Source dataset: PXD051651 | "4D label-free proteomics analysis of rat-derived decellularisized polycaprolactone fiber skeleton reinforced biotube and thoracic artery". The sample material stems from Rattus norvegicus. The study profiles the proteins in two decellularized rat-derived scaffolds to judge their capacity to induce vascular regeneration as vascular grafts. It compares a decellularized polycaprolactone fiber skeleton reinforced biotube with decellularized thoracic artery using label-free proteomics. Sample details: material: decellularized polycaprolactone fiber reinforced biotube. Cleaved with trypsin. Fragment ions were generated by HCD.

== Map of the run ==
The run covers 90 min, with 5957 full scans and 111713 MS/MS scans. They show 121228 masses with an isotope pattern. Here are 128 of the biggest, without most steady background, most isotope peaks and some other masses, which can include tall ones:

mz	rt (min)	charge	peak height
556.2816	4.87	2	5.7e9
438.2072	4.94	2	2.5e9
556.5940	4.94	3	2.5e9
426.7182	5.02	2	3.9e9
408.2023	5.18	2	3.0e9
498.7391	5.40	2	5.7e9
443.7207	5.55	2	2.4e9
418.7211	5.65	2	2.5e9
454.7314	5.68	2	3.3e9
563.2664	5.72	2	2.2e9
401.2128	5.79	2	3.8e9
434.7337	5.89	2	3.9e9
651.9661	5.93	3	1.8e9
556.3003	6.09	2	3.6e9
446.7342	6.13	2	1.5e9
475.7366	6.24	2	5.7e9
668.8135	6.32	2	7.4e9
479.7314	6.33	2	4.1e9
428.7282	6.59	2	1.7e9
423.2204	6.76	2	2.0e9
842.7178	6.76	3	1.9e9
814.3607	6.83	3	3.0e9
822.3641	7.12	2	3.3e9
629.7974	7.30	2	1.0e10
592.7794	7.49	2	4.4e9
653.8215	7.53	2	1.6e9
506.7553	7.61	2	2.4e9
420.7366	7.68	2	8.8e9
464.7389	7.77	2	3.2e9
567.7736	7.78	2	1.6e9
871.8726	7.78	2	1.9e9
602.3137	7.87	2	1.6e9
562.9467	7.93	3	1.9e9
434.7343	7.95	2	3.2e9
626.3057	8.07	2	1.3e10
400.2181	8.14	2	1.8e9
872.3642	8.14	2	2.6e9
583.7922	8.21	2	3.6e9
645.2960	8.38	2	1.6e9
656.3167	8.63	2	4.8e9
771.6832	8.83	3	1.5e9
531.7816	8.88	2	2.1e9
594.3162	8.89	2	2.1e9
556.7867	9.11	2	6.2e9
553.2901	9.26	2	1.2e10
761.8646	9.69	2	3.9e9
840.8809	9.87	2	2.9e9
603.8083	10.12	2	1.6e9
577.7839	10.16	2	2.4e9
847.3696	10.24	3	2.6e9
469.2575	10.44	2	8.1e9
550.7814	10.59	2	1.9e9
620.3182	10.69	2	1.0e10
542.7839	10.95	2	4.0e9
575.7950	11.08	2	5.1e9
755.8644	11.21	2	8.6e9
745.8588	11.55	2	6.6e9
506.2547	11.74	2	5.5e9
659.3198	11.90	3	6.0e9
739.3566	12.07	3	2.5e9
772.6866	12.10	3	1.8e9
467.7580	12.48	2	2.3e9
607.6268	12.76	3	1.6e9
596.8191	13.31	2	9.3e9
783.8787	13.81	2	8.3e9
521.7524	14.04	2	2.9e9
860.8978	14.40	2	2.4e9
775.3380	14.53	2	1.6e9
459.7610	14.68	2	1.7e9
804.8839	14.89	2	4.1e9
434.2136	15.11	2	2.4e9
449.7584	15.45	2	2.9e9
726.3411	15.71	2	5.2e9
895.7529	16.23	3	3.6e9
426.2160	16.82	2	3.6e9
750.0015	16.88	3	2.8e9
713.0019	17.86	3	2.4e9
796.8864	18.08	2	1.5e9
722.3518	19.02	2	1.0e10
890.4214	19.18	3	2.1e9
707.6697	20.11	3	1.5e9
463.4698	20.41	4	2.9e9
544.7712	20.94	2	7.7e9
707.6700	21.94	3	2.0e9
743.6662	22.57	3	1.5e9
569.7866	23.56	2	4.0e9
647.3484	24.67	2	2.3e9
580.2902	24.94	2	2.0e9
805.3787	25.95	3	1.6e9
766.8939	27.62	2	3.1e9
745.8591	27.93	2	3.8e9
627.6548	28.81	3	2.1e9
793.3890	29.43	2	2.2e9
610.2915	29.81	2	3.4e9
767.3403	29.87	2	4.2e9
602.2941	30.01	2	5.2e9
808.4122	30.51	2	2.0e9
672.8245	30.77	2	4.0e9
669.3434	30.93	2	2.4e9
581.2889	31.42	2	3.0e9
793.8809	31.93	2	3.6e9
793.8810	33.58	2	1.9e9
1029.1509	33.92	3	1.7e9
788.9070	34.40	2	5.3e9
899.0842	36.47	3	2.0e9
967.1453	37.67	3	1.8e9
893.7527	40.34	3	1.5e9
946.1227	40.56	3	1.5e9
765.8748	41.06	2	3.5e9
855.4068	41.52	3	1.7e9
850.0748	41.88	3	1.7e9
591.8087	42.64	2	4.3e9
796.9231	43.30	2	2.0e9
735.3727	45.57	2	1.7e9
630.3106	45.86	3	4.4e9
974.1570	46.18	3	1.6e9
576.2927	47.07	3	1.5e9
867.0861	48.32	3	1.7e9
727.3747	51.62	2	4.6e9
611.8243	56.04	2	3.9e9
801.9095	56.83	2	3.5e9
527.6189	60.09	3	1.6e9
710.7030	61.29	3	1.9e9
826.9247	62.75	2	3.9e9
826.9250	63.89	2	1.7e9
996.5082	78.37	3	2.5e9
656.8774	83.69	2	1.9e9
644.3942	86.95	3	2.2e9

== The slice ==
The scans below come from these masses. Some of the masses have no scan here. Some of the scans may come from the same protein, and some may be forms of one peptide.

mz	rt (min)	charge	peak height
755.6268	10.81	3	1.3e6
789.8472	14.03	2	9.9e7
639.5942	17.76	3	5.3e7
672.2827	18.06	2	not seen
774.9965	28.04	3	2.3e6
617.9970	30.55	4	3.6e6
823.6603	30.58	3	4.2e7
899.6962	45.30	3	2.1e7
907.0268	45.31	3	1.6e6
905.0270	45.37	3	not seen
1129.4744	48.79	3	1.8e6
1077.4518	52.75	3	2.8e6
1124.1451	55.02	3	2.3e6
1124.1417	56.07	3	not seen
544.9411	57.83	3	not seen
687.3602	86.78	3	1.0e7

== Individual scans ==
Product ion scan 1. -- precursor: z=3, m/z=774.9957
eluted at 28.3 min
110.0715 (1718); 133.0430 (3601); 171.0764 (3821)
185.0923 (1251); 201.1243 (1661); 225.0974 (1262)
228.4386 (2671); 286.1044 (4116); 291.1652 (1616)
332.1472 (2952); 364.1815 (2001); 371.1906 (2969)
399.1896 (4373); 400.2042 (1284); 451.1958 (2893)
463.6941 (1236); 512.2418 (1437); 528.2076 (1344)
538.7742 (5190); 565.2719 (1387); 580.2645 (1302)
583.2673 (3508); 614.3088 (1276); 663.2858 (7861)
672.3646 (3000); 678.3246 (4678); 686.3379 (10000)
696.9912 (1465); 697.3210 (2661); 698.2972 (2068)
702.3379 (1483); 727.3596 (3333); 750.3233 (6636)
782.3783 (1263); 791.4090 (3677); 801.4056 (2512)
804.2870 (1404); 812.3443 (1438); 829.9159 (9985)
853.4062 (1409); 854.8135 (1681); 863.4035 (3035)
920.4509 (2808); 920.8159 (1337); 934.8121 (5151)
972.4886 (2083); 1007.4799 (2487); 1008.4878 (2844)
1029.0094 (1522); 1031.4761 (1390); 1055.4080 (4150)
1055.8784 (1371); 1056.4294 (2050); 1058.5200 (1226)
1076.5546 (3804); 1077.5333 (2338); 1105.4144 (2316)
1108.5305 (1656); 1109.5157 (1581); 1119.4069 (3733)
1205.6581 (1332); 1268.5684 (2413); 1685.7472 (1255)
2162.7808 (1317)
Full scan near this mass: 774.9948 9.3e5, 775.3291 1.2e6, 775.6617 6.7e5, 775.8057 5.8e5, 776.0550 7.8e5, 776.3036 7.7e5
Candidate: HTAC[Carbamidomethyl]IDNNEC[Carbamidomethyl]TSEINLC[Carbamidomethyl]GSK (prob. 99%)
From: Fibrillin-1 (Fbn1, A6HPX0)
Annotated peaks:
110.0715 (1718) H immonium; 133.0430 (3601) C(cam) immonium; 171.0764 (3821) none
185.0923 (1251) none; 201.1243 (1661) none; 225.0974 (1262) none
228.4386 (2671) none; 286.1044 (4116) none; 291.1652 (1616) y3+
332.1472 (2952) none; 364.1815 (2001) none; 371.1906 (2969) none
399.1896 (4373) none; 400.2042 (1284) none; 451.1958 (2893) y4+
463.6941 (1236) b8++; 512.2418 (1437) none; 528.2076 (1344) b9++
538.7742 (5190) none; 565.2719 (1387) none; 580.2645 (1302) none
583.2673 (3508) b5+; 614.3088 (1276) none; 663.2858 (7861) none
672.3646 (3000) none; 678.3246 (4678) y6+; 686.3379 (10000) none
696.9912 (1465) none; 697.3210 (2661) none; 698.2972 (2068) b6+
702.3379 (1483) none; 727.3596 (3333) none; 750.3233 (6636) none
782.3783 (1263) none; 791.4090 (3677) y7+; 801.4056 (2512) none
804.2870 (1404) none; 812.3443 (1438) b7+; 829.9159 (9985) none
853.4062 (1409) none; 854.8135 (1681) none; 863.4035 (3035) none
920.4509 (2808) y8+; 920.8159 (1337) none; 934.8121 (5151) none
972.4886 (2083) none; 1007.4799 (2487) y9+; 1008.4878 (2844) y9+ isotope
1029.0094 (1522) none; 1031.4761 (1390) none; 1055.4080 (4150) b9+
1055.8784 (1371) none; 1056.4294 (2050) none; 1058.5200 (1226) none
1076.5546 (3804) none; 1077.5333 (2338) none; 1105.4144 (2316) none
1108.5305 (1656) y10+; 1109.5157 (1581) none; 1119.4069 (3733) none
1205.6581 (1332) none; 1268.5684 (2413) y11+; 1685.7472 (1255) none
2162.7808 (1317) none

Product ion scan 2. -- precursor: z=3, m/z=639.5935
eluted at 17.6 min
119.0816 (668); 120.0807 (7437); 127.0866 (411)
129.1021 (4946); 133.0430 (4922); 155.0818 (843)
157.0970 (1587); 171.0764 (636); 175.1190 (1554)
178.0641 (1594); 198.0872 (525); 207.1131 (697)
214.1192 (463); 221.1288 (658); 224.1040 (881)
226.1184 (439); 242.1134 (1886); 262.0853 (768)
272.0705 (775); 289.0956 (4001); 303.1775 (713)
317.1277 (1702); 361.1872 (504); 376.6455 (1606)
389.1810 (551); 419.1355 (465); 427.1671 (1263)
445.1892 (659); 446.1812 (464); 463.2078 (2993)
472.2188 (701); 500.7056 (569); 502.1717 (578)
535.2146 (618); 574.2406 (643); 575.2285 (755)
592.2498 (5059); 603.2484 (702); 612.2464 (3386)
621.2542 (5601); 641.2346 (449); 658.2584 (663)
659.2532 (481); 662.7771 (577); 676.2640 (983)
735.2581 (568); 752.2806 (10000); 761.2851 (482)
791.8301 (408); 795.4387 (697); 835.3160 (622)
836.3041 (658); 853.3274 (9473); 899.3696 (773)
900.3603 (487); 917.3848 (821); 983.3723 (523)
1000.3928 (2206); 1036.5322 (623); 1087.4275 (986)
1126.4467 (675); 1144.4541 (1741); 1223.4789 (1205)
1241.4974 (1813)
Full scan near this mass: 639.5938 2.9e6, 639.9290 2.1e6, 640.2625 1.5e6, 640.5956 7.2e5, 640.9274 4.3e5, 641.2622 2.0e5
Candidate: no reliable match

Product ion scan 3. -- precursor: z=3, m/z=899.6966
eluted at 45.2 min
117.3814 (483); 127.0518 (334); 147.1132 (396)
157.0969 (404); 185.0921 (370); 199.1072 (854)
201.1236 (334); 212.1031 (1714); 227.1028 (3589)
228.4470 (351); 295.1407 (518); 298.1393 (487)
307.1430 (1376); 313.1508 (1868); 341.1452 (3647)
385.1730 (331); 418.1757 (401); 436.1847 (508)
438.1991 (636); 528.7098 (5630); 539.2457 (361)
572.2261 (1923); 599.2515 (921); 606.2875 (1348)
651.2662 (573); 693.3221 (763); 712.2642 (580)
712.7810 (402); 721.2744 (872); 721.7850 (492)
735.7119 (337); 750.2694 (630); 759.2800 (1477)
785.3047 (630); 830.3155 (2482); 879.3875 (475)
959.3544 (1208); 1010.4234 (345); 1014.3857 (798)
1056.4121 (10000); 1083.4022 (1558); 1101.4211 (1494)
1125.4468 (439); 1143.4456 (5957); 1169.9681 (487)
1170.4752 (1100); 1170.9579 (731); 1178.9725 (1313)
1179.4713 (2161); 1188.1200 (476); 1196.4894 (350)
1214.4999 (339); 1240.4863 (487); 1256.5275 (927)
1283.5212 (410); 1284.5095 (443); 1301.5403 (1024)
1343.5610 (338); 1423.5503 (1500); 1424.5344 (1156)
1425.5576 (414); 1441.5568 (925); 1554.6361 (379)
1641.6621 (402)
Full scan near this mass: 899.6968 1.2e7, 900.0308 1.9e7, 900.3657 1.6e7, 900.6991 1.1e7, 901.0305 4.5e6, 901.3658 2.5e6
Candidate: GGPEPPASGEMDDNSLSPEAC[Carbamidomethyl]YEC[Carbamidomethyl]K (prob. 99%)
From: Fibrillin-1 (Fbn1, A6HPX0)
Annotated peaks:
117.3814 (483) none; 127.0518 (334) none; 147.1132 (396) y1+
157.0969 (404) internal SP-CO; 185.0921 (370) internal SP; 199.1072 (854) internal PE-CO
201.1236 (334) internal SL; 212.1031 (1714) b3+; 227.1028 (3589) internal PE
228.4470 (351) none; 295.1407 (518) none; 298.1393 (487) internal PEA
307.1430 (1376) y2+; 313.1508 (1868) a4+; 341.1452 (3647) b4+
385.1730 (331) internal SPEA; 418.1757 (401) y3-H2O+; 436.1847 (508) y3+
438.1991 (636) b5+; 528.7098 (5630) y8++; 539.2457 (361) internal PPASGE
572.2261 (1923) y9++; 599.2515 (921) y4+; 606.2875 (1348) b7+
651.2662 (573) none; 693.3221 (763) b8+; 712.2642 (580) none
712.7810 (402) none; 721.2744 (872) none; 721.7850 (492) none
735.7119 (337) none; 750.2694 (630) none; 759.2800 (1477) y5+
785.3047 (630) none; 830.3155 (2482) y6+; 879.3875 (475) b10+
959.3544 (1208) y7+; 1010.4234 (345) b11+; 1014.3857 (798) none
1056.4121 (10000) y8+; 1083.4022 (1558) none; 1101.4211 (1494) none
1125.4468 (439) b12+; 1143.4456 (5957) y9+; 1169.9681 (487) y21-H2O++
1170.4752 (1100) y21-H2O++ isotope; 1170.9579 (731) none; 1178.9725 (1313) y21++
1179.4713 (2161) y21++ isotope; 1188.1200 (476) none; 1196.4894 (350) none
1214.4999 (339) none; 1240.4863 (487) b13+; 1256.5275 (927) y10+
1283.5212 (410) none; 1284.5095 (443) none; 1301.5403 (1024) none
1343.5610 (338) y11+; 1423.5503 (1500) b15-H2O+; 1424.5344 (1156) b15-NH3+
1425.5576 (414) none; 1441.5568 (925) b15+; 1554.6361 (379) b16+
1641.6621 (402) b17+

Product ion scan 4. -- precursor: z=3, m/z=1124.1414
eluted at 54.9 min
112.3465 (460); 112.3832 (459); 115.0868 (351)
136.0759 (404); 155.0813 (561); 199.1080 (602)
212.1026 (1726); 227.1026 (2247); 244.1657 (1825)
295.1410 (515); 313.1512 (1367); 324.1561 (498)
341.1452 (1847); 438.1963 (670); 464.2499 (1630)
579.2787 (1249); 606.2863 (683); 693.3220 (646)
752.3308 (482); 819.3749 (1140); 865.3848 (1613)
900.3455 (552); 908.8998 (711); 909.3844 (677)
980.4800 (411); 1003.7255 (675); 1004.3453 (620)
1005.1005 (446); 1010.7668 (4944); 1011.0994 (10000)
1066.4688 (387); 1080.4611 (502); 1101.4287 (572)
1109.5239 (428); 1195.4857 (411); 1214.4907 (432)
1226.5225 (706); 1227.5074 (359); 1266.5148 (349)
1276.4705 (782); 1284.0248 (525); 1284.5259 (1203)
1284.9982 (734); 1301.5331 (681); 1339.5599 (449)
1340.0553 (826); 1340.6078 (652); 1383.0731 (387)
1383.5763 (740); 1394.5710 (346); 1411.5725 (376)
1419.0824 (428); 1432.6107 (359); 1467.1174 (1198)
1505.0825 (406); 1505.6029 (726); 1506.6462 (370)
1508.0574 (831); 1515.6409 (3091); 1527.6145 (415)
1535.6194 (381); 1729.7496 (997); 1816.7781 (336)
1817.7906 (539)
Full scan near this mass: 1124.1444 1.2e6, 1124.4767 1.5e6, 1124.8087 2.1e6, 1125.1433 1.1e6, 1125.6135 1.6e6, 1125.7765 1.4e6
Against scan 3, the neutral mass is about 673.33 Da heavier. The peaks in common include that scan's b3+, b4+, b5+, b7+ and b8+. Moved by the same mass, divided by the ion's charge: scan 3's y2+ to 980.4800 (y8+ here), y3+ to 1109.5239 (y9+ here), y5+ to 1432.6107 (y11+ here), y8+ to 1729.7496 (y14+ here), y8++ to 865.3848 (y14++ here).
Candidate: GGPEPPASGEMDDNSLSPEAC[Carbamidomethyl]YEC[Carbamidomethyl]KIN[Deamidated]GYPK (prob. 98%)
From: Fibrillin-1 (Fbn1, A6HPX0)
Annotated peaks:
112.3465 (460) none; 112.3832 (459) none; 115.0868 (351) none
136.0759 (404) Y immonium; 155.0813 (561) none; 199.1080 (602) none
212.1026 (1726) b3+; 227.1026 (2247) none; 244.1657 (1825) y2+
295.1410 (515) none; 313.1512 (1367) a4+; 324.1561 (498) internal PEP
341.1452 (1847) b4+; 438.1963 (670) b5+; 464.2499 (1630) y4+
579.2787 (1249) y5+; 606.2863 (683) b7+; 693.3220 (646) b8+
752.3308 (482) y12++; 819.3749 (1140) none; 865.3848 (1613) y14++
900.3455 (552) none; 908.8998 (711) y15++; 909.3844 (677) none
980.4800 (411) y8+; 1003.7255 (675) none; 1004.3453 (620) none
1005.1005 (446) none; 1010.7668 (4944) none; 1011.0994 (10000) none
1066.4688 (387) none; 1080.4611 (502) none; 1101.4287 (572) none
1109.5239 (428) y9+; 1195.4857 (411) none; 1214.4907 (432) none
1226.5225 (706) none; 1227.5074 (359) none; 1266.5148 (349) none
1276.4705 (782) none; 1284.0248 (525) none; 1284.5259 (1203) none
1284.9982 (734) none; 1301.5331 (681) none; 1339.5599 (449) y23++
1340.0553 (826) b25++; 1340.6078 (652) none; 1383.0731 (387) y24++
1383.5763 (740) y24++ isotope; 1394.5710 (346) none; 1411.5725 (376) none
1419.0824 (428) none; 1432.6107 (359) y11+; 1467.1174 (1198) y26++
1505.0825 (406) none; 1505.6029 (726) none; 1506.6462 (370) y27-H2O++
1508.0574 (831) none; 1515.6409 (3091) y27++; 1527.6145 (415) none
1535.6194 (381) none; 1729.7496 (997) y14+; 1816.7781 (336) y15+
1817.7906 (539) y15+ isotope

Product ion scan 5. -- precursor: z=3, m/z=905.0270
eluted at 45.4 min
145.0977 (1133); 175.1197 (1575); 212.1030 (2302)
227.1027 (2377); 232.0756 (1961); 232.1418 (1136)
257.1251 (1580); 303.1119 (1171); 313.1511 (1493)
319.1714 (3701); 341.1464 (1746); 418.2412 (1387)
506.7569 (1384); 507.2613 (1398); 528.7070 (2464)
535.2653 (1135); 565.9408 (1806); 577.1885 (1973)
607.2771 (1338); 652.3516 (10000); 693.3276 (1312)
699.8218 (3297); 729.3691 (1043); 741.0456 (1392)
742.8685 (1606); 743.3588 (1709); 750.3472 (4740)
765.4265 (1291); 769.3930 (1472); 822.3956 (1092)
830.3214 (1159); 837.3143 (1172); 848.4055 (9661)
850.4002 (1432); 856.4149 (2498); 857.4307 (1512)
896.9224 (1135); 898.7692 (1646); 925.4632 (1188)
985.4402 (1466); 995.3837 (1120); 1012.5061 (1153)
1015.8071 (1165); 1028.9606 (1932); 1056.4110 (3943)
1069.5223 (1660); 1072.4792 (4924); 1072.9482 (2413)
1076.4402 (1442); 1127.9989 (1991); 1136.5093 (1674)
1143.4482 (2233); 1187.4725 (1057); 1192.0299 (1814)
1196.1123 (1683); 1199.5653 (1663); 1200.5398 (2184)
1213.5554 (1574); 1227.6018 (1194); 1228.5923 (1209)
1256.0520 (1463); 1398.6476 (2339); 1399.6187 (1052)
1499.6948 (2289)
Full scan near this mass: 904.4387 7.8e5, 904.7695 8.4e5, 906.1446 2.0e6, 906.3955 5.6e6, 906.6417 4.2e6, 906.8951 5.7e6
Relative to scan 3, this peptide measures about 15.99 Da heavier. The peaks in common include that scan's b3+, b4+, b8+, y6+, y8+, y8++ and y9+.
Candidate: GGPEPPASGEM[Oxidation]DDNSLSPEAC[Carbamidomethyl]YEC[Carbamidomethyl]K (prob. 90%)
From: Fibrillin-1 (Fbn1, A6HPX0)
Annotated peaks:
145.0977 (1133) none; 175.1197 (1575) none; 212.1030 (2302) b3+
227.1027 (2377) none; 232.0756 (1961) none; 232.1418 (1136) none
257.1251 (1580) none; 303.1119 (1171) none; 313.1511 (1493) a4+
319.1714 (3701) none; 341.1464 (1746) b4+; 418.2412 (1387) none
506.7569 (1384) none; 507.2613 (1398) none; 528.7070 (2464) y8++
535.2653 (1135) none; 565.9408 (1806) none; 577.1885 (1973) none
607.2771 (1338) none; 652.3516 (10000) none; 693.3276 (1312) b8+
699.8218 (3297) none; 729.3691 (1043) none; 741.0456 (1392) none
742.8685 (1606) none; 743.3588 (1709) none; 750.3472 (4740) b9+
765.4265 (1291) none; 769.3930 (1472) none; 822.3956 (1092) none
830.3214 (1159) y6+; 837.3143 (1172) none; 848.4055 (9661) none
850.4002 (1432) none; 856.4149 (2498) none; 857.4307 (1512) none
896.9224 (1135) none; 898.7692 (1646) none; 925.4632 (1188) none
985.4402 (1466) none; 995.3837 (1120) none; 1012.5061 (1153) none
1015.8071 (1165) none; 1028.9606 (1932) none; 1056.4110 (3943) y8+
1069.5223 (1660) none; 1072.4792 (4924) none; 1072.9482 (2413) none
1076.4402 (1442) none; 1127.9989 (1991) none; 1136.5093 (1674) none
1143.4482 (2233) y9+; 1187.4725 (1057) none; 1192.0299 (1814) none
1196.1123 (1683) none; 1199.5653 (1663) none; 1200.5398 (2184) none
1213.5554 (1574) none; 1227.6018 (1194) none; 1228.5923 (1209) none
1256.0520 (1463) none; 1398.6476 (2339) none; 1399.6187 (1052) none
1499.6948 (2289) none

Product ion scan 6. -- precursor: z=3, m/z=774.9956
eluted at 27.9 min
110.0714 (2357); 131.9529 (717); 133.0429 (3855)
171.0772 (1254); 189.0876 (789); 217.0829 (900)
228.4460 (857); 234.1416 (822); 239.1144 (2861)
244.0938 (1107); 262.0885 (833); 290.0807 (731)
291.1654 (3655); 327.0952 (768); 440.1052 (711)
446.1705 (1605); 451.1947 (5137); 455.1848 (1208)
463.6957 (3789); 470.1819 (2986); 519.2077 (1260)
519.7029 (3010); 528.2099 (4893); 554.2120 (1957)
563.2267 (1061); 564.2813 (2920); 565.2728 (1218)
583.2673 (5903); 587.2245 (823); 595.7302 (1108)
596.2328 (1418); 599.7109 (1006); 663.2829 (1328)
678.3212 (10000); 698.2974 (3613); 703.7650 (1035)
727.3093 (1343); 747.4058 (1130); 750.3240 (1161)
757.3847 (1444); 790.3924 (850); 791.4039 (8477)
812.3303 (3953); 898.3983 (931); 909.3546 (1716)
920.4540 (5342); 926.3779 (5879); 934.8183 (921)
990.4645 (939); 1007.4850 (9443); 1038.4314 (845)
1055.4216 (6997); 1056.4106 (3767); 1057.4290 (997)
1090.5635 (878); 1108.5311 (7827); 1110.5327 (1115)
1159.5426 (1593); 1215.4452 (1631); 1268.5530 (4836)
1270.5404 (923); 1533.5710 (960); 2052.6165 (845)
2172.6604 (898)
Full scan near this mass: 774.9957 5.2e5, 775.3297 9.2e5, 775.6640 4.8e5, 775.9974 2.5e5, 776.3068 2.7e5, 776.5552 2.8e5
The same precursor as scan 1 and at about the same time. Shared peaks include scan 1's y3+, y4+, y6+, y7+, y8+, y9+, y10+ and y11+.
Candidate: HTAC[Carbamidomethyl]IDNNEC[Carbamidomethyl]TSEINLC[Carbamidomethyl]GSK (prob. 99%)
From: Fibrillin-1 (Fbn1, A6HPX0)
Annotated peaks:
110.0714 (2357) H immonium; 131.9529 (717) none; 133.0429 (3855) C(cam) immonium
171.0772 (1254) internal TS-H2O; 189.0876 (789) internal TS; 217.0829 (900) internal SE
228.4460 (857) none; 234.1416 (822) y2+; 239.1144 (2861) b2+
244.0938 (1107) internal NE; 262.0885 (833) none; 290.0807 (731) internal EC[Carbamidomethyl]
291.1654 (3655) y3+; 327.0952 (768) none; 440.1052 (711) none
446.1705 (1605) none; 451.1947 (5137) y4+; 455.1848 (1208) b8-NH3++
463.6957 (3789) b8++; 470.1819 (2986) b4+; 519.2077 (1260) b9-H2O++
519.7029 (3010) b9-NH3++; 528.2099 (4893) b9++; 554.2120 (1957) none
563.2267 (1061) none; 564.2813 (2920) y5+; 565.2728 (1218) none
583.2673 (5903) b5+; 587.2245 (823) none; 595.7302 (1108) none
596.2328 (1418) none; 599.7109 (1006) b10-NH3++; 663.2829 (1328) none
678.3212 (10000) y6+; 698.2974 (3613) b6+; 703.7650 (1035) none
727.3093 (1343) none; 747.4058 (1130) none; 750.3240 (1161) none
757.3847 (1444) none; 790.3924 (850) none; 791.4039 (8477) y7+
812.3303 (3953) b7+; 898.3983 (931) none; 909.3546 (1716) b8-NH3+
920.4540 (5342) y8+; 926.3779 (5879) b8+; 934.8183 (921) none
990.4645 (939) y9-NH3+; 1007.4850 (9443) y9+; 1038.4314 (845) none
1055.4216 (6997) b9+; 1056.4106 (3767) none; 1057.4290 (997) none
1090.5635 (878) none; 1108.5311 (7827) y10+; 1110.5327 (1115) none
1159.5426 (1593) none; 1215.4452 (1631) b10+; 1268.5530 (4836) y11+
1270.5404 (923) none; 1533.5710 (960) none; 2052.6165 (845) none
2172.6604 (898) none

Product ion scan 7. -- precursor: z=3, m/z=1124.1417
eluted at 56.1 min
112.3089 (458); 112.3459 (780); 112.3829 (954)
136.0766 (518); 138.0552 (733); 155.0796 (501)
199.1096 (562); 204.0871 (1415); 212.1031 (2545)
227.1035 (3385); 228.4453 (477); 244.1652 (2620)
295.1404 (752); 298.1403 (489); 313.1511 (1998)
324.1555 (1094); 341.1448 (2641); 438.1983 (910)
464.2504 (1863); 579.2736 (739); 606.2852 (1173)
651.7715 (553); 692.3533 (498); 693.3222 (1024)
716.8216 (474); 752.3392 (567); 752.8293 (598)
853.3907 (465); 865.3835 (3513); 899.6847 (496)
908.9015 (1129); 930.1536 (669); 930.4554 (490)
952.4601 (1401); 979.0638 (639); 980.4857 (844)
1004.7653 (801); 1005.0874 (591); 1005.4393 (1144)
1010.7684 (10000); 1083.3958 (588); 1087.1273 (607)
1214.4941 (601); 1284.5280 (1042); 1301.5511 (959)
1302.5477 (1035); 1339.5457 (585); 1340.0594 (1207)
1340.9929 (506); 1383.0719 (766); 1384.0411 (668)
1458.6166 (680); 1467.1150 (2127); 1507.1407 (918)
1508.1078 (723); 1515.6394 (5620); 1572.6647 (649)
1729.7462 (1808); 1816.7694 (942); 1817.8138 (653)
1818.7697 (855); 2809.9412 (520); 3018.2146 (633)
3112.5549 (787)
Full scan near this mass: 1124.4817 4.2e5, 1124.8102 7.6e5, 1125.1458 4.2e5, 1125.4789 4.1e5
Same precursor as scan 4. Recurring here: that scan's y14+, y14++, y15+, y15++, y23++, y24++, y26++ and y27++.
Candidate: GGPEPPASGEMDDNSLSPEAC[Carbamidomethyl]YEC[Carbamidomethyl]KIN[Deamidated]GYPK (prob. 90%)
From: Fibrillin-1 (Fbn1, A6HPX0)
Annotated peaks:
112.3089 (458) none; 112.3459 (780) none; 112.3829 (954) none
136.0766 (518) Y immonium; 138.0552 (733) none; 155.0796 (501) internal GP
199.1096 (562) internal PE-CO; 204.0871 (1415) none; 212.1031 (2545) b3+
227.1035 (3385) internal PE; 228.4453 (477) none; 244.1652 (2620) y2+
295.1404 (752) none; 298.1403 (489) internal PEA; 313.1511 (1998) a4+
324.1555 (1094) internal PEP; 341.1448 (2641) b4+; 438.1983 (910) b5+
464.2504 (1863) y4+; 579.2736 (739) y5+; 606.2852 (1173) b7+
651.7715 (553) none; 692.3533 (498) y6+; 693.3222 (1024) b8+
716.8216 (474) y11++; 752.3392 (567) y12++; 752.8293 (598) none
853.3907 (465) none; 865.3835 (3513) y14++; 899.6847 (496) none
908.9015 (1129) y15++; 930.1536 (669) none; 930.4554 (490) none
952.4601 (1401) none; 979.0638 (639) none; 980.4857 (844) y8+
1004.7653 (801) none; 1005.0874 (591) none; 1005.4393 (1144) none
1010.7684 (10000) none; 1083.3958 (588) none; 1087.1273 (607) none
1214.4941 (601) none; 1284.5280 (1042) none; 1301.5511 (959) none
1302.5477 (1035) y22-NH3++; 1339.5457 (585) y23++; 1340.0594 (1207) b25++
1340.9929 (506) none; 1383.0719 (766) y24++; 1384.0411 (668) none
1458.6166 (680) y26-NH3++; 1467.1150 (2127) y26++; 1507.1407 (918) y27-NH3++
1508.1078 (723) none; 1515.6394 (5620) y27++; 1572.6647 (649) none
1729.7462 (1808) y14+; 1816.7694 (942) y15+; 1817.8138 (653) none
1818.7697 (855) none; 2809.9412 (520) none; 3018.2146 (633) none
3112.5549 (787) none

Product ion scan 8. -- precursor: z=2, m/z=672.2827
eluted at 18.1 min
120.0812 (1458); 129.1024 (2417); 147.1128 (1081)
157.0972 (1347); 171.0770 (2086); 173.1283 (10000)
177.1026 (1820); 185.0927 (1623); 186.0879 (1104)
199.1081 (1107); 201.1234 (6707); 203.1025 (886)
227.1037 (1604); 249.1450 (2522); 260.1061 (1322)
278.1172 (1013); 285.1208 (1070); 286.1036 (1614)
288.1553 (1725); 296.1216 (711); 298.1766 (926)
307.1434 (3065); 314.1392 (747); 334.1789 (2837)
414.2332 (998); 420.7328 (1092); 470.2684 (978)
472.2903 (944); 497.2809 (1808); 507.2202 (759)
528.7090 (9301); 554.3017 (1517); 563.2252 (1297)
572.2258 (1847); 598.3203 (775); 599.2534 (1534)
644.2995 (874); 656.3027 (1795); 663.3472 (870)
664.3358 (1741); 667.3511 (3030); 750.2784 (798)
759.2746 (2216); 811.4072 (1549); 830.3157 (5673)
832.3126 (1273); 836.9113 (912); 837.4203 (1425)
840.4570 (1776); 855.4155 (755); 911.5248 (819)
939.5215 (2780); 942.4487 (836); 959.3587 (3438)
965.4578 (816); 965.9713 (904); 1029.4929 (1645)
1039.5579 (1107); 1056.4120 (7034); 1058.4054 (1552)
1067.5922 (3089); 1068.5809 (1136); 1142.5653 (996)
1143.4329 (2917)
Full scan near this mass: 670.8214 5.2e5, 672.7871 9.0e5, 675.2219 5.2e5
Relative to scan 3, the neutral mass is about 1353.52 Da lighter. Shared peaks include scan 3's y2+, y4+, y5+, y6+, y7+, y8+, y8++ and y9++. Moved by the same mass: scan 3's b16+ to 201.1234 (b2+ here).
Candidate: SLSPEAC[Carbamidomethyl]YEC[Carbamidomethyl]K (prob. 99%)
From: Fibrillin-1 (Fbn1, A6HPX0)
Annotated peaks:
120.0812 (1458) none; 129.1024 (2417) y1-H2O+; 147.1128 (1081) y1+
157.0972 (1347) internal SP-CO; 171.0770 (2086) none; 173.1283 (10000) a2+
177.1026 (1820) none; 185.0927 (1623) internal SP; 186.0879 (1104) none
199.1081 (1107) internal PE-CO; 201.1234 (6707) b2+; 203.1025 (886) none
227.1037 (1604) internal PE; 249.1450 (2522) none; 260.1061 (1322) none
278.1172 (1013) none; 285.1208 (1070) none; 286.1036 (1614) none
288.1553 (1725) b3+; 296.1216 (711) none; 298.1766 (926) internal LSP
307.1434 (3065) y2+; 314.1392 (747) none; 334.1789 (2837) none
414.2332 (998) none; 420.7328 (1092) none; 470.2684 (978) none
472.2903 (944) none; 497.2809 (1808) none; 507.2202 (759) none
528.7090 (9301) y8++; 554.3017 (1517) none; 563.2252 (1297) y9-H2O++
572.2258 (1847) y9++; 598.3203 (775) none; 599.2534 (1534) y4+
644.2995 (874) none; 656.3027 (1795) none; 663.3472 (870) none
664.3358 (1741) none; 667.3511 (3030) none; 750.2784 (798) internal PEAC[Carbamidomethyl]YE
759.2746 (2216) y5+; 811.4072 (1549) none; 830.3157 (5673) y6+
832.3126 (1273) none; 836.9113 (912) none; 837.4203 (1425) none
840.4570 (1776) none; 855.4155 (755) none; 911.5248 (819) none
939.5215 (2780) none; 942.4487 (836) none; 959.3587 (3438) y7+
965.4578 (816) none; 965.9713 (904) none; 1029.4929 (1645) none
1039.5579 (1107) none; 1056.4120 (7034) y8+; 1058.4054 (1552) none
1067.5922 (3089) none; 1068.5809 (1136) none; 1142.5653 (996) none
1143.4329 (2917) none

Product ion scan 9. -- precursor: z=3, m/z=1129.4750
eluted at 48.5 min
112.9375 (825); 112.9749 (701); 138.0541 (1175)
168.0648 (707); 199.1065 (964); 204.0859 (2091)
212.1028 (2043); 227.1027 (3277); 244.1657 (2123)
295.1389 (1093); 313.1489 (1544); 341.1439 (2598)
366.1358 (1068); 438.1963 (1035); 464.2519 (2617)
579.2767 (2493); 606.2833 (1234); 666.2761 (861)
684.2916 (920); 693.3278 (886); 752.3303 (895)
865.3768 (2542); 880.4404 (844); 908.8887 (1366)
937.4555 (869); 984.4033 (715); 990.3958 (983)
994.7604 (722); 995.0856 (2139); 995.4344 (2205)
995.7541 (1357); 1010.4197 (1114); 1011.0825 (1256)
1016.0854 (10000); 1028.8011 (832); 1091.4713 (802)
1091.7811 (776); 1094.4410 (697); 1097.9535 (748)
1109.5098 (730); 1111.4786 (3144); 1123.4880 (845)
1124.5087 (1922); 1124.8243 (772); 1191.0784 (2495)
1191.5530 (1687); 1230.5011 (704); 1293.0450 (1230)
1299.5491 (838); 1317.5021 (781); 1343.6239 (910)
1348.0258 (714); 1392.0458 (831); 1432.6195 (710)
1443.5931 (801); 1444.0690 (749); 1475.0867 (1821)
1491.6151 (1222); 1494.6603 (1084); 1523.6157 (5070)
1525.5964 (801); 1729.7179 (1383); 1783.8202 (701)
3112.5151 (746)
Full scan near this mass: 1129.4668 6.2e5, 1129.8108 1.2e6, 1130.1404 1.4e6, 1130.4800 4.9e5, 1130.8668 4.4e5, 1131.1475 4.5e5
Against scan 7, this peptide measures about 16.00 Da heavier. The peaks in common include scan 7's b7+, b8+, y2+, y4+, y5+, y12++, y14++ and y15++. Moved by the same mass, divided by the ion's charge: that scan's y26++ to 1475.0867, y27++ to 1523.6157.
Candidate: GGPEPPASGEM[Oxidation]DDNSLSPEAC[Carbamidomethyl]YEC[Carbamidomethyl]KIN[Deamidated]GYPK (prob. 95%)
From: Fibrillin-1 (Fbn1, A6HPX0)
Annotated peaks:
112.9375 (825) none; 112.9749 (701) none; 138.0541 (1175) none
168.0648 (707) none; 199.1065 (964) none; 204.0859 (2091) none
212.1028 (2043) b3+; 227.1027 (3277) none; 244.1657 (2123) y2+
295.1389 (1093) none; 313.1489 (1544) a4+; 341.1439 (2598) b4+
366.1358 (1068) none; 438.1963 (1035) b5+; 464.2519 (2617) y4+
579.2767 (2493) y5+; 606.2833 (1234) b7+; 666.2761 (861) none
684.2916 (920) none; 693.3278 (886) b8+; 752.3303 (895) y12++
865.3768 (2542) y14++; 880.4404 (844) none; 908.8887 (1366) y15++
937.4555 (869) none; 984.4033 (715) none; 990.3958 (983) none
994.7604 (722) none; 995.0856 (2139) none; 995.4344 (2205) none
995.7541 (1357) none; 1010.4197 (1114) none; 1011.0825 (1256) none
1016.0854 (10000) none; 1028.8011 (832) none; 1091.4713 (802) none
1091.7811 (776) none; 1094.4410 (697) none; 1097.9535 (748) none
1109.5098 (730) y9+; 1111.4786 (3144) none; 1123.4880 (845) y19++
1124.5087 (1922) none; 1124.8243 (772) none; 1191.0784 (2495) none
1191.5530 (1687) none; 1230.5011 (704) none; 1293.0450 (1230) none
1299.5491 (838) none; 1317.5021 (781) none; 1343.6239 (910) none
1348.0258 (714) b25++; 1392.0458 (831) none; 1432.6195 (710) y11+
1443.5931 (801) none; 1444.0690 (749) none; 1475.0867 (1821) y26++
1491.6151 (1222) none; 1494.6603 (1084) none; 1523.6157 (5070) y27++
1525.5964 (801) none; 1729.7179 (1383) none; 1783.8202 (701) none
3112.5151 (746) none

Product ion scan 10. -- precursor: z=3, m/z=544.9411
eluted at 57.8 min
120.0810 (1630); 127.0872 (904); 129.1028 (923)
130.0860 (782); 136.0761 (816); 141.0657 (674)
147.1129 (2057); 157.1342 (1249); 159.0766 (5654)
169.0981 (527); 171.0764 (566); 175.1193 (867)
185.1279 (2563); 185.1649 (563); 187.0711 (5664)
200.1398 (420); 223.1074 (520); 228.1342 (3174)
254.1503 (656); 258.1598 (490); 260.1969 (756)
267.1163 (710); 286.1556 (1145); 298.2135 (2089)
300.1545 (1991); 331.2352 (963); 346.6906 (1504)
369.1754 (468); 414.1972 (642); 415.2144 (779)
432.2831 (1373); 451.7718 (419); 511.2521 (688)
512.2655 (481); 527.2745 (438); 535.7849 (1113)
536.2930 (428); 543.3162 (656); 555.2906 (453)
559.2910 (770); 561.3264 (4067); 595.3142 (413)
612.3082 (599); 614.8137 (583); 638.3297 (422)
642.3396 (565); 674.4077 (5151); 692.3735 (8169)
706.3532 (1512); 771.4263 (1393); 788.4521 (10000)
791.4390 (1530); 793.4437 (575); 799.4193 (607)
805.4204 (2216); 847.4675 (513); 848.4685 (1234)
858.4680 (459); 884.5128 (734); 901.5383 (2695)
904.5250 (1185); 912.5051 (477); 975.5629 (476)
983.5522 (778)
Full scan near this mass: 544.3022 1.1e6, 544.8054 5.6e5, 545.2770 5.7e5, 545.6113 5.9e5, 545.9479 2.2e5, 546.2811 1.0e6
Candidate: not identified
Several fragments fit a peptide of similar m/z: DALNIETAIK/2 at m/z 544.30, with y1+ 147.1129, b2+ 187.0711, y2+ 260.1969, b3+ 300.1545, y3+ 331.2352, b4+ 414.1972, y4+ 432.2831, y5+ 561.3264, y6+ 674.4077, y7+ 788.4521, y8+ 901.5383

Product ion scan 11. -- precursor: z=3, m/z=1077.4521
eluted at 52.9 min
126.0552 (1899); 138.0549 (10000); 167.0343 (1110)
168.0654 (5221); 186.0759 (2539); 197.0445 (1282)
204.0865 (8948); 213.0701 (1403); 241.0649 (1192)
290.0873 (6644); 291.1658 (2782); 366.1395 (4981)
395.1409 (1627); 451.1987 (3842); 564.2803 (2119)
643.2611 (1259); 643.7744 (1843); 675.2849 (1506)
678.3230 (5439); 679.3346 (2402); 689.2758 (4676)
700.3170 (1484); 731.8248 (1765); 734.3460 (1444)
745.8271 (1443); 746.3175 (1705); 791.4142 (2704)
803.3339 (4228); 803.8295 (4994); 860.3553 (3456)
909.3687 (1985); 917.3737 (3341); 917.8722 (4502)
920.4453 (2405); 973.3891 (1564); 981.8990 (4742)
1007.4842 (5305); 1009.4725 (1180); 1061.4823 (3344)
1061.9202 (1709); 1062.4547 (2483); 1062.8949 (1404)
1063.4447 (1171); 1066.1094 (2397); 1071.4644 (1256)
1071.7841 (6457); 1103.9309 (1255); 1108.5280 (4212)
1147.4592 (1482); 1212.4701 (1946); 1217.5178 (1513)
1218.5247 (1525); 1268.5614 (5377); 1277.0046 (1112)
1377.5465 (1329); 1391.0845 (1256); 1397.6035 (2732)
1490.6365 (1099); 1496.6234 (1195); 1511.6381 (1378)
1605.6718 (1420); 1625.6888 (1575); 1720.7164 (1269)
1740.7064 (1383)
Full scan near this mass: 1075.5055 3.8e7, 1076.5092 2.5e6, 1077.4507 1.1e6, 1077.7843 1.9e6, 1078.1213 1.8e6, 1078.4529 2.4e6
Against scan 1, the neutral mass is about 907.37 Da heavier. The peaks in common include that scan's y3+, y4+, y6+, y7+, y8+, y9+, y10+ and y11+. Moved by the same mass, divided by the ion's charge: that scan's b5+ to 1490.6365 (b13+ here), b6+ to 1605.6718 (b14+ here), b8++ to 917.3737 (b16++ here), b9++ to 981.8990 (b17++ here).
Candidate: C[Pyro-carbamidomethyl]PPGFTQHHTAC[Carbamidomethyl]IDNNEC[Carbamidomethyl]TSEINLC[Carbamidomethyl]GSK (prob. 75%); other (prob. 25%)
From: Fibrillin-1 (Fbn1, A6HPX0), if the peptide is right
Annotated peaks:
126.0552 (1899) none; 138.0549 (10000) none; 167.0343 (1110) none
168.0654 (5221) none; 186.0759 (2539) none; 197.0445 (1282) none
204.0865 (8948) none; 213.0701 (1403) a2+; 241.0649 (1192) b2+
290.0873 (6644) none; 291.1658 (2782) y3+; 366.1395 (4981) none
395.1409 (1627) b4+; 451.1987 (3842) y4+; 564.2803 (2119) y5+
643.2611 (1259) b6+; 643.7744 (1843) none; 675.2849 (1506) none
678.3230 (5439) y6+; 679.3346 (2402) none; 689.2758 (4676) b12++
700.3170 (1484) none; 731.8248 (1765) none; 734.3460 (1444) none
745.8271 (1443) b13++; 746.3175 (1705) none; 791.4142 (2704) y7+
803.3339 (4228) b14++; 803.8295 (4994) b14++ isotope; 860.3553 (3456) b15++
909.3687 (1985) none; 917.3737 (3341) b16++; 917.8722 (4502) b16++ isotope
920.4453 (2405) y8+; 973.3891 (1564) b17-NH3++; 981.8990 (4742) b17++
1007.4842 (5305) y9+; 1009.4725 (1180) none; 1061.4823 (3344) none
1061.9202 (1709) b18++; 1062.4547 (2483) none; 1062.8949 (1404) none
1063.4447 (1171) none; 1066.1094 (2397) none; 1071.4644 (1256) parent-H2O+++
1071.7841 (6457) parent-NH3+++; 1103.9309 (1255) b19-NH3++; 1108.5280 (4212) y10+
1147.4592 (1482) b20-NH3++; 1212.4701 (1946) none; 1217.5178 (1513) b11+
1218.5247 (1525) b11+ isotope; 1268.5614 (5377) y11+; 1277.0046 (1112) b22++
1377.5465 (1329) b12+; 1391.0845 (1256) none; 1397.6035 (2732) y12+
1490.6365 (1099) b13+; 1496.6234 (1195) none; 1511.6381 (1378) y13+
1605.6718 (1420) b14+; 1625.6888 (1575) y14+; 1720.7164 (1269) none
1740.7064 (1383) y15+

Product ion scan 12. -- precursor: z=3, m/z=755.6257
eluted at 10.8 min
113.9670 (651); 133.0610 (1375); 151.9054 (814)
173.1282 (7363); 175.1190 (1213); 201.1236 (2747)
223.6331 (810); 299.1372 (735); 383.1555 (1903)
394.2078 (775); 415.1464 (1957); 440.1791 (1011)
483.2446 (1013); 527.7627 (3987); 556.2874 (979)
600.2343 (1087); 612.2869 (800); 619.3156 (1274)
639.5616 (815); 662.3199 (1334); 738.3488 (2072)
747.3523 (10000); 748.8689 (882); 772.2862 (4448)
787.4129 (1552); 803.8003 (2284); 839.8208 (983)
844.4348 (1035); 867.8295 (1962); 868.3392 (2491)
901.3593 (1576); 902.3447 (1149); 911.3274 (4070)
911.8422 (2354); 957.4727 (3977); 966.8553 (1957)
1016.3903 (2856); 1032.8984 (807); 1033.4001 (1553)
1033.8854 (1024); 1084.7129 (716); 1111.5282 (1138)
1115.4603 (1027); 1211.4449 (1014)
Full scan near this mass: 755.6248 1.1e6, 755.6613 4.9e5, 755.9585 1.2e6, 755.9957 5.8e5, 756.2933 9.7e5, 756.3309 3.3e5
Candidate: SLDQSGASC[Carbamidomethyl]EDVDEC[Carbamidomethyl]EGNHR (prob. 90%)
From: Fibrillin-1 (Fbn1, A6HPX0)
Annotated peaks:
113.9670 (651) none; 133.0610 (1375) none; 151.9054 (814) none
173.1282 (7363) a2+; 175.1190 (1213) y1+; 201.1236 (2747) b2+
223.6331 (810) none; 299.1372 (735) none; 383.1555 (1903) none
394.2078 (775) none; 415.1464 (1957) none; 440.1791 (1011) none
483.2446 (1013) y4+; 527.7627 (3987) none; 556.2874 (979) none
600.2343 (1087) none; 612.2869 (800) y5+; 619.3156 (1274) none
639.5616 (815) none; 662.3199 (1334) none; 738.3488 (2072) none
747.3523 (10000) none; 748.8689 (882) none; 772.2862 (4448) none
787.4129 (1552) none; 803.8003 (2284) y13++; 839.8208 (983) none
844.4348 (1035) none; 867.8295 (1962) y15++; 868.3392 (2491) none
901.3593 (1576) y7+; 902.3447 (1149) y16-H2O++; 911.3274 (4070) none
911.8422 (2354) none; 957.4727 (3977) none; 966.8553 (1957) y17-NH3++
1016.3903 (2856) y8+; 1032.8984 (807) y18++; 1033.4001 (1553) y18++ isotope
1033.8854 (1024) none; 1084.7129 (716) none; 1111.5282 (1138) none
1115.4603 (1027) y9+; 1211.4449 (1014) none

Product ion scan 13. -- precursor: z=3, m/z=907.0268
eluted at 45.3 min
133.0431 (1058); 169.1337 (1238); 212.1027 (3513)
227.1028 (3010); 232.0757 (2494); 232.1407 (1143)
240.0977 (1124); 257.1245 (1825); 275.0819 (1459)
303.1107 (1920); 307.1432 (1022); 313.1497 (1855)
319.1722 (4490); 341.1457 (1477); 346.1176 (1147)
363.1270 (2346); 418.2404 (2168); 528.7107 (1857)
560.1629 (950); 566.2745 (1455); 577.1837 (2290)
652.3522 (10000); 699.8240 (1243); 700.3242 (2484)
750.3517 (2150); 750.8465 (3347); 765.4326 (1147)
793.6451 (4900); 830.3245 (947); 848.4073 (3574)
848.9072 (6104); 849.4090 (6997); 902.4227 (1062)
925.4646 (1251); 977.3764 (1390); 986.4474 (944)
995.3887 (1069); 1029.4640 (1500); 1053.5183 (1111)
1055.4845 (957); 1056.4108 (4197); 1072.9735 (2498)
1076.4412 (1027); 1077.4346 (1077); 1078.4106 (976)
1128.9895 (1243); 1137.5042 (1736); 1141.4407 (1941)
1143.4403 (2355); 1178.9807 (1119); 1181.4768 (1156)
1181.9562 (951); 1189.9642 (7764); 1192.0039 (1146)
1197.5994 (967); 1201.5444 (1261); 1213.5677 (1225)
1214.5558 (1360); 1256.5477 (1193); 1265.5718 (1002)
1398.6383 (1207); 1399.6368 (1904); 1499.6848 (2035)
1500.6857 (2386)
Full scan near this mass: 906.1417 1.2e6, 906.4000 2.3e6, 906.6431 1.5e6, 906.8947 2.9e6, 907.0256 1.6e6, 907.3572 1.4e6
Candidate: GGPEPPASGEMDDNSLSPEAC[Carbamidomethyl]YEC[Carbamidomethyl]K, carrying a sodium ion in place of a proton (+21.982 Da) at an undetermined site (prob. 40%); other (prob. 60%)
From: Fibrillin-1 (Fbn1, A6HPX0), if the peptide is right
Annotated peaks:
133.0431 (1058) C(cam) immonium; 169.1337 (1238) none; 212.1027 (3513) b3+
227.1028 (3010) none; 232.0757 (2494) none; 232.1407 (1143) none
240.0977 (1124) none; 257.1245 (1825) none; 275.0819 (1459) none
303.1107 (1920) none; 307.1432 (1022) y2+; 313.1497 (1855) a4+
319.1722 (4490) none; 341.1457 (1477) b4+; 346.1176 (1147) none
363.1270 (2346) none; 418.2404 (2168) none; 528.7107 (1857) y8++
560.1629 (950) none; 566.2745 (1455) none; 577.1837 (2290) none
652.3522 (10000) none; 699.8240 (1243) none; 700.3242 (2484) none
750.3517 (2150) b9+; 750.8465 (3347) none; 765.4326 (1147) none
793.6451 (4900) none; 830.3245 (947) y6+; 848.4073 (3574) none
848.9072 (6104) none; 849.4090 (6997) none; 902.4227 (1062) none
925.4646 (1251) none; 977.3764 (1390) none; 986.4474 (944) none
995.3887 (1069) none; 1029.4640 (1500) none; 1053.5183 (1111) none
1055.4845 (957) none; 1056.4108 (4197) y8+; 1072.9735 (2498) none
1076.4412 (1027) none; 1077.4346 (1077) none; 1078.4106 (976) none
1128.9895 (1243) none; 1137.5042 (1736) none; 1141.4407 (1941) y20++
1143.4403 (2355) y9+; 1178.9807 (1119) none; 1181.4768 (1156) none
1181.9562 (951) none; 1189.9642 (7764) y21++; 1192.0039 (1146) none
1197.5994 (967) none; 1201.5444 (1261) none; 1213.5677 (1225) none
1214.5558 (1360) none; 1256.5477 (1193) y10+; 1265.5718 (1002) none
1398.6383 (1207) none; 1399.6368 (1904) none; 1499.6848 (2035) none
1500.6857 (2386) none

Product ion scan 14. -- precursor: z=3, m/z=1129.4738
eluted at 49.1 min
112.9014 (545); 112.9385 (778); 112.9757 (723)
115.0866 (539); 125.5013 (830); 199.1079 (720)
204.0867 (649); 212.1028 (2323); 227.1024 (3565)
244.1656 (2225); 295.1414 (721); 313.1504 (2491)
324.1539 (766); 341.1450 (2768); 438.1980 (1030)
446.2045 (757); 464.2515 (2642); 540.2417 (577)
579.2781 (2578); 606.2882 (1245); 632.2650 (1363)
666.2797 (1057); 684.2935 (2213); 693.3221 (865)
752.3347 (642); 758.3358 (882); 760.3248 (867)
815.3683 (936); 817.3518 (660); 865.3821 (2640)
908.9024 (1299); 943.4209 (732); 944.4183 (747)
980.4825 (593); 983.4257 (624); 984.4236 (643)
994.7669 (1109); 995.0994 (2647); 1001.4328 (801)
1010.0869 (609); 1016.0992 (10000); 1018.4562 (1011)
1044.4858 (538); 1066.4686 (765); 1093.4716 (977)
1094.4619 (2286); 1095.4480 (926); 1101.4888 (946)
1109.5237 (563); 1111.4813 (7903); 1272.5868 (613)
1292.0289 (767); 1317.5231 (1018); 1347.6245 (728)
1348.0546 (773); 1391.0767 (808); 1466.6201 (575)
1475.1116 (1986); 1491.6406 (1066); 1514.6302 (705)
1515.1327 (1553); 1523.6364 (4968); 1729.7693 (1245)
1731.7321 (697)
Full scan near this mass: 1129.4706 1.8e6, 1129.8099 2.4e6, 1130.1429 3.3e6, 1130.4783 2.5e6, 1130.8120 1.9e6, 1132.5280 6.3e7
Same precursor as scan 9. The peaks in common include scan 9's y4+, y5+, y9+, y12++, y14++, y15++, y26++ and y27++.
Candidate: GGPEPPASGEM[Oxidation]DDNSLSPEAC[Carbamidomethyl]YEC[Carbamidomethyl]KIN[Deamidated]GYPK (prob. 98%)
From: Fibrillin-1 (Fbn1, A6HPX0)
Annotated peaks:
112.9014 (545) none; 112.9385 (778) none; 112.9757 (723) none
115.0866 (539) none; 125.5013 (830) none; 199.1079 (720) none
204.0867 (649) none; 212.1028 (2323) b3+; 227.1024 (3565) none
244.1656 (2225) y2+; 295.1414 (721) none; 313.1504 (2491) a4+
324.1539 (766) internal PEP; 341.1450 (2768) b4+; 438.1980 (1030) b5+
446.2045 (757) none; 464.2515 (2642) y4+; 540.2417 (577) none
579.2781 (2578) y5+; 606.2882 (1245) b7+; 632.2650 (1363) none
666.2797 (1057) none; 684.2935 (2213) none; 693.3221 (865) b8+
752.3347 (642) y12++; 758.3358 (882) none; 760.3248 (867) none
815.3683 (936) none; 817.3518 (660) none; 865.3821 (2640) y14++
908.9024 (1299) y15++; 943.4209 (732) none; 944.4183 (747) none
980.4825 (593) y8+; 983.4257 (624) none; 984.4236 (643) none
994.7669 (1109) none; 995.0994 (2647) none; 1001.4328 (801) none
1010.0869 (609) none; 1016.0992 (10000) none; 1018.4562 (1011) none
1044.4858 (538) none; 1066.4686 (765) none; 1093.4716 (977) none
1094.4619 (2286) none; 1095.4480 (926) none; 1101.4888 (946) none
1109.5237 (563) y9+; 1111.4813 (7903) none; 1272.5868 (613) y10+
1292.0289 (767) none; 1317.5231 (1018) none; 1347.6245 (728) none
1348.0546 (773) b25++; 1391.0767 (808) y24++; 1466.6201 (575) y26-NH3++
1475.1116 (1986) y26++; 1491.6406 (1066) y27-CH4SO++; 1514.6302 (705) y27-H2O++
1515.1327 (1553) y27-NH3++; 1523.6364 (4968) y27++; 1729.7693 (1245) y14+
1731.7321 (697) none

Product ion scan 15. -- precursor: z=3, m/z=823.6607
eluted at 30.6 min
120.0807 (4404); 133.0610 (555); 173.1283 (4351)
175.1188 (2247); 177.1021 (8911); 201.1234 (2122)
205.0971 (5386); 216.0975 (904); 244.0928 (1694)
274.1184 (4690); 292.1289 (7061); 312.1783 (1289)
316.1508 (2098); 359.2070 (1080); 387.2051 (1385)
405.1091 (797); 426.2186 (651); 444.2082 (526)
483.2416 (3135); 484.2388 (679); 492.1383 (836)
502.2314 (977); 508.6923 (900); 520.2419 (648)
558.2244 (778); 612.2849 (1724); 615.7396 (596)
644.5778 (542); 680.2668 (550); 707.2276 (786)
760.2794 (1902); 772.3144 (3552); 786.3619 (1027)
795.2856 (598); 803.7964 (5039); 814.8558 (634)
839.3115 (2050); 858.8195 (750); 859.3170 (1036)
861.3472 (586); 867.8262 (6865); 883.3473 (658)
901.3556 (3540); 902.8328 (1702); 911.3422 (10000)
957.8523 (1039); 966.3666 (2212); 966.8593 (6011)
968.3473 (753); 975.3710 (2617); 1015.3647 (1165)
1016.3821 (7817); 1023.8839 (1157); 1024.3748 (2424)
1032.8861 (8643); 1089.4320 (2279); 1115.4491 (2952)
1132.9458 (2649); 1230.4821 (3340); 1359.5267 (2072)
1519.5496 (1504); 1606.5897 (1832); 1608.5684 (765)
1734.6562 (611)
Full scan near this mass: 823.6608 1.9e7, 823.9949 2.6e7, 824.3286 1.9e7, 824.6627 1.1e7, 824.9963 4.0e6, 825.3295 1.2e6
Against scan 12, this peptide measures about 204.11 Da heavier. The peaks in common include scan 12's y4+, y5+, y7+, y8+, y9+, y13++, y15++ and y18++.
Candidate: GFSLDQSGASC[Carbamidomethyl]EDVDEC[Carbamidomethyl]EGNHR (prob. 99%)
From: Fibrillin-1 (Fbn1, A6HPX0)
Annotated peaks:
120.0807 (4404) F immonium; 133.0610 (555) none; 173.1283 (4351) internal SL-CO
175.1188 (2247) y1+; 177.1021 (8911) a2+; 201.1234 (2122) internal SL
205.0971 (5386) b2+; 216.0975 (904) internal QS; 244.0928 (1694) internal DQ
274.1184 (4690) b3-H2O+; 292.1289 (7061) b3+; 312.1783 (1289) y2+
316.1508 (2098) internal SLD; 359.2070 (1080) none; 387.2051 (1385) b4-H2O+
405.1091 (797) internal C[Carbamidomethyl]ED; 426.2186 (651) y3+; 444.2082 (526) internal SLDQ
483.2416 (3135) y4+; 484.2388 (679) none; 492.1383 (836) internal SC[Carbamidomethyl]ED
502.2314 (977) b5-H2O+; 508.6923 (900) y8++; 520.2419 (648) b5+
558.2244 (778) y9++; 612.2849 (1724) y5+; 615.7396 (596) y10++
644.5778 (542) none; 680.2668 (550) y11++; 707.2276 (786) none
760.2794 (1902) y12++; 772.3144 (3552) y6+; 786.3619 (1027) none
795.2856 (598) y13-NH3++; 803.7964 (5039) y13++; 814.8558 (634) none
839.3115 (2050) y14++; 858.8195 (750) y15-H2O++; 859.3170 (1036) y15-NH3++
861.3472 (586) none; 867.8262 (6865) y15++; 883.3473 (658) y7-H2O+
901.3556 (3540) y7+; 902.8328 (1702) y16-NH3++; 911.3422 (10000) y16++
957.8523 (1039) none; 966.3666 (2212) y17-H2O++; 966.8593 (6011) y17-NH3++
968.3473 (753) none; 975.3710 (2617) y17++; 1015.3647 (1165) none
1016.3821 (7817) y8+; 1023.8839 (1157) y18-H2O++; 1024.3748 (2424) y18-NH3++
1032.8861 (8643) y18++; 1089.4320 (2279) y19++; 1115.4491 (2952) y9+
1132.9458 (2649) y20++; 1230.4821 (3340) y10+; 1359.5267 (2072) y11+
1519.5496 (1504) y12+; 1606.5897 (1832) y13+; 1608.5684 (765) none
1734.6562 (611) y15+

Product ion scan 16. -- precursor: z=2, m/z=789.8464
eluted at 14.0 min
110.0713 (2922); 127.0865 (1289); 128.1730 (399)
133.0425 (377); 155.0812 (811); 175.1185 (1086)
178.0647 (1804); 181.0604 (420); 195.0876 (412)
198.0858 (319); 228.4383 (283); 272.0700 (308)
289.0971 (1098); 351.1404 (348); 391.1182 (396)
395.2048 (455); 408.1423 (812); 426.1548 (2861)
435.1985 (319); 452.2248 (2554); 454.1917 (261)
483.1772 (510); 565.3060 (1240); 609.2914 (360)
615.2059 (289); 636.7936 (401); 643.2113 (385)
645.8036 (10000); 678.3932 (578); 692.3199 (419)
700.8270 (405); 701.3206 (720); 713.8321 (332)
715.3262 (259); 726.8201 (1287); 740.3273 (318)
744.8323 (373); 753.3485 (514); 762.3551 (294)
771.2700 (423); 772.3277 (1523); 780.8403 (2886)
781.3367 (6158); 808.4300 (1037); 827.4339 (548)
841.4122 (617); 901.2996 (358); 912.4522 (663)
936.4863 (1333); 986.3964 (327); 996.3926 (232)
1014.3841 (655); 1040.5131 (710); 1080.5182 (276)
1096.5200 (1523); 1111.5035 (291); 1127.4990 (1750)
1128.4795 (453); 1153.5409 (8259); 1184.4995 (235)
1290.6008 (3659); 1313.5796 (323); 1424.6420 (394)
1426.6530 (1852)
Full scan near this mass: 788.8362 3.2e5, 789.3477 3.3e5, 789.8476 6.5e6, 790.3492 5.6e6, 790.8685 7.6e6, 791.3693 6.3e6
Candidate: no peptide assigned

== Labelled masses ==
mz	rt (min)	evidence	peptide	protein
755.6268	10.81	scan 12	SLDQSGASC[Carbamidomethyl]EDVDEC[Carbamidomethyl]EGNHR	Fbn1
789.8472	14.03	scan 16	no label	-
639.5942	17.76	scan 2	no label	-
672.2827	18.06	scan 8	SLSPEAC[Carbamidomethyl]YEC[Carbamidomethyl]K	Fbn1
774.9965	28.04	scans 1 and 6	HTAC[Carbamidomethyl]IDNNEC[Carbamidomethyl]TSEINLC[Carbamidomethyl]GSK	Fbn1
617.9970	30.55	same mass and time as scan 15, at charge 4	GFSLDQSGASC[Carbamidomethyl]EDVDEC[Carbamidomethyl]EGNHR	Fbn1
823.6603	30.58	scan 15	GFSLDQSGASC[Carbamidomethyl]EDVDEC[Carbamidomethyl]EGNHR	Fbn1
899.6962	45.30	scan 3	GGPEPPASGEMDDNSLSPEAC[Carbamidomethyl]YEC[Carbamidomethyl]K	Fbn1
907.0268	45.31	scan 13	GGPEPPASGEMDDNSLSPEAC[Carbamidomethyl]YEC[Carbamidomethyl]K and a sodium ion in place of a proton (+21.982 Da), position not fixed by the fragments (only a guess)	Fbn1, if the peptide is right
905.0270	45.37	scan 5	GGPEPPASGEM[Oxidation]DDNSLSPEAC[Carbamidomethyl]YEC[Carbamidomethyl]K	Fbn1
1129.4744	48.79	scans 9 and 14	GGPEPPASGEM[Oxidation]DDNSLSPEAC[Carbamidomethyl]YEC[Carbamidomethyl]KIN[Deamidated]GYPK	Fbn1
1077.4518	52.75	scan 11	C[Pyro-carbamidomethyl]PPGFTQHHTAC[Carbamidomethyl]IDNNEC[Carbamidomethyl]TSEINLC[Carbamidomethyl]GSK (uncertain)	Fbn1, if the peptide is right
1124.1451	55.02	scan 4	GGPEPPASGEMDDNSLSPEAC[Carbamidomethyl]YEC[Carbamidomethyl]KIN[Deamidated]GYPK	Fbn1
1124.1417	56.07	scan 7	GGPEPPASGEMDDNSLSPEAC[Carbamidomethyl]YEC[Carbamidomethyl]KIN[Deamidated]GYPK	Fbn1
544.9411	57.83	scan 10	no label	-
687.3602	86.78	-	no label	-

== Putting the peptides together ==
- Scans 1, 3, 4, 5, 6, 7, 8, 9, 12, 14 and 15: 6 peptides of Fibrillin-1 (Fbn1, A6HPX0). These scans cover residues 2520-2539, 2556-2577 and 2696-2726 of its 2872 residues. Scans 11 and 13 may belong here too.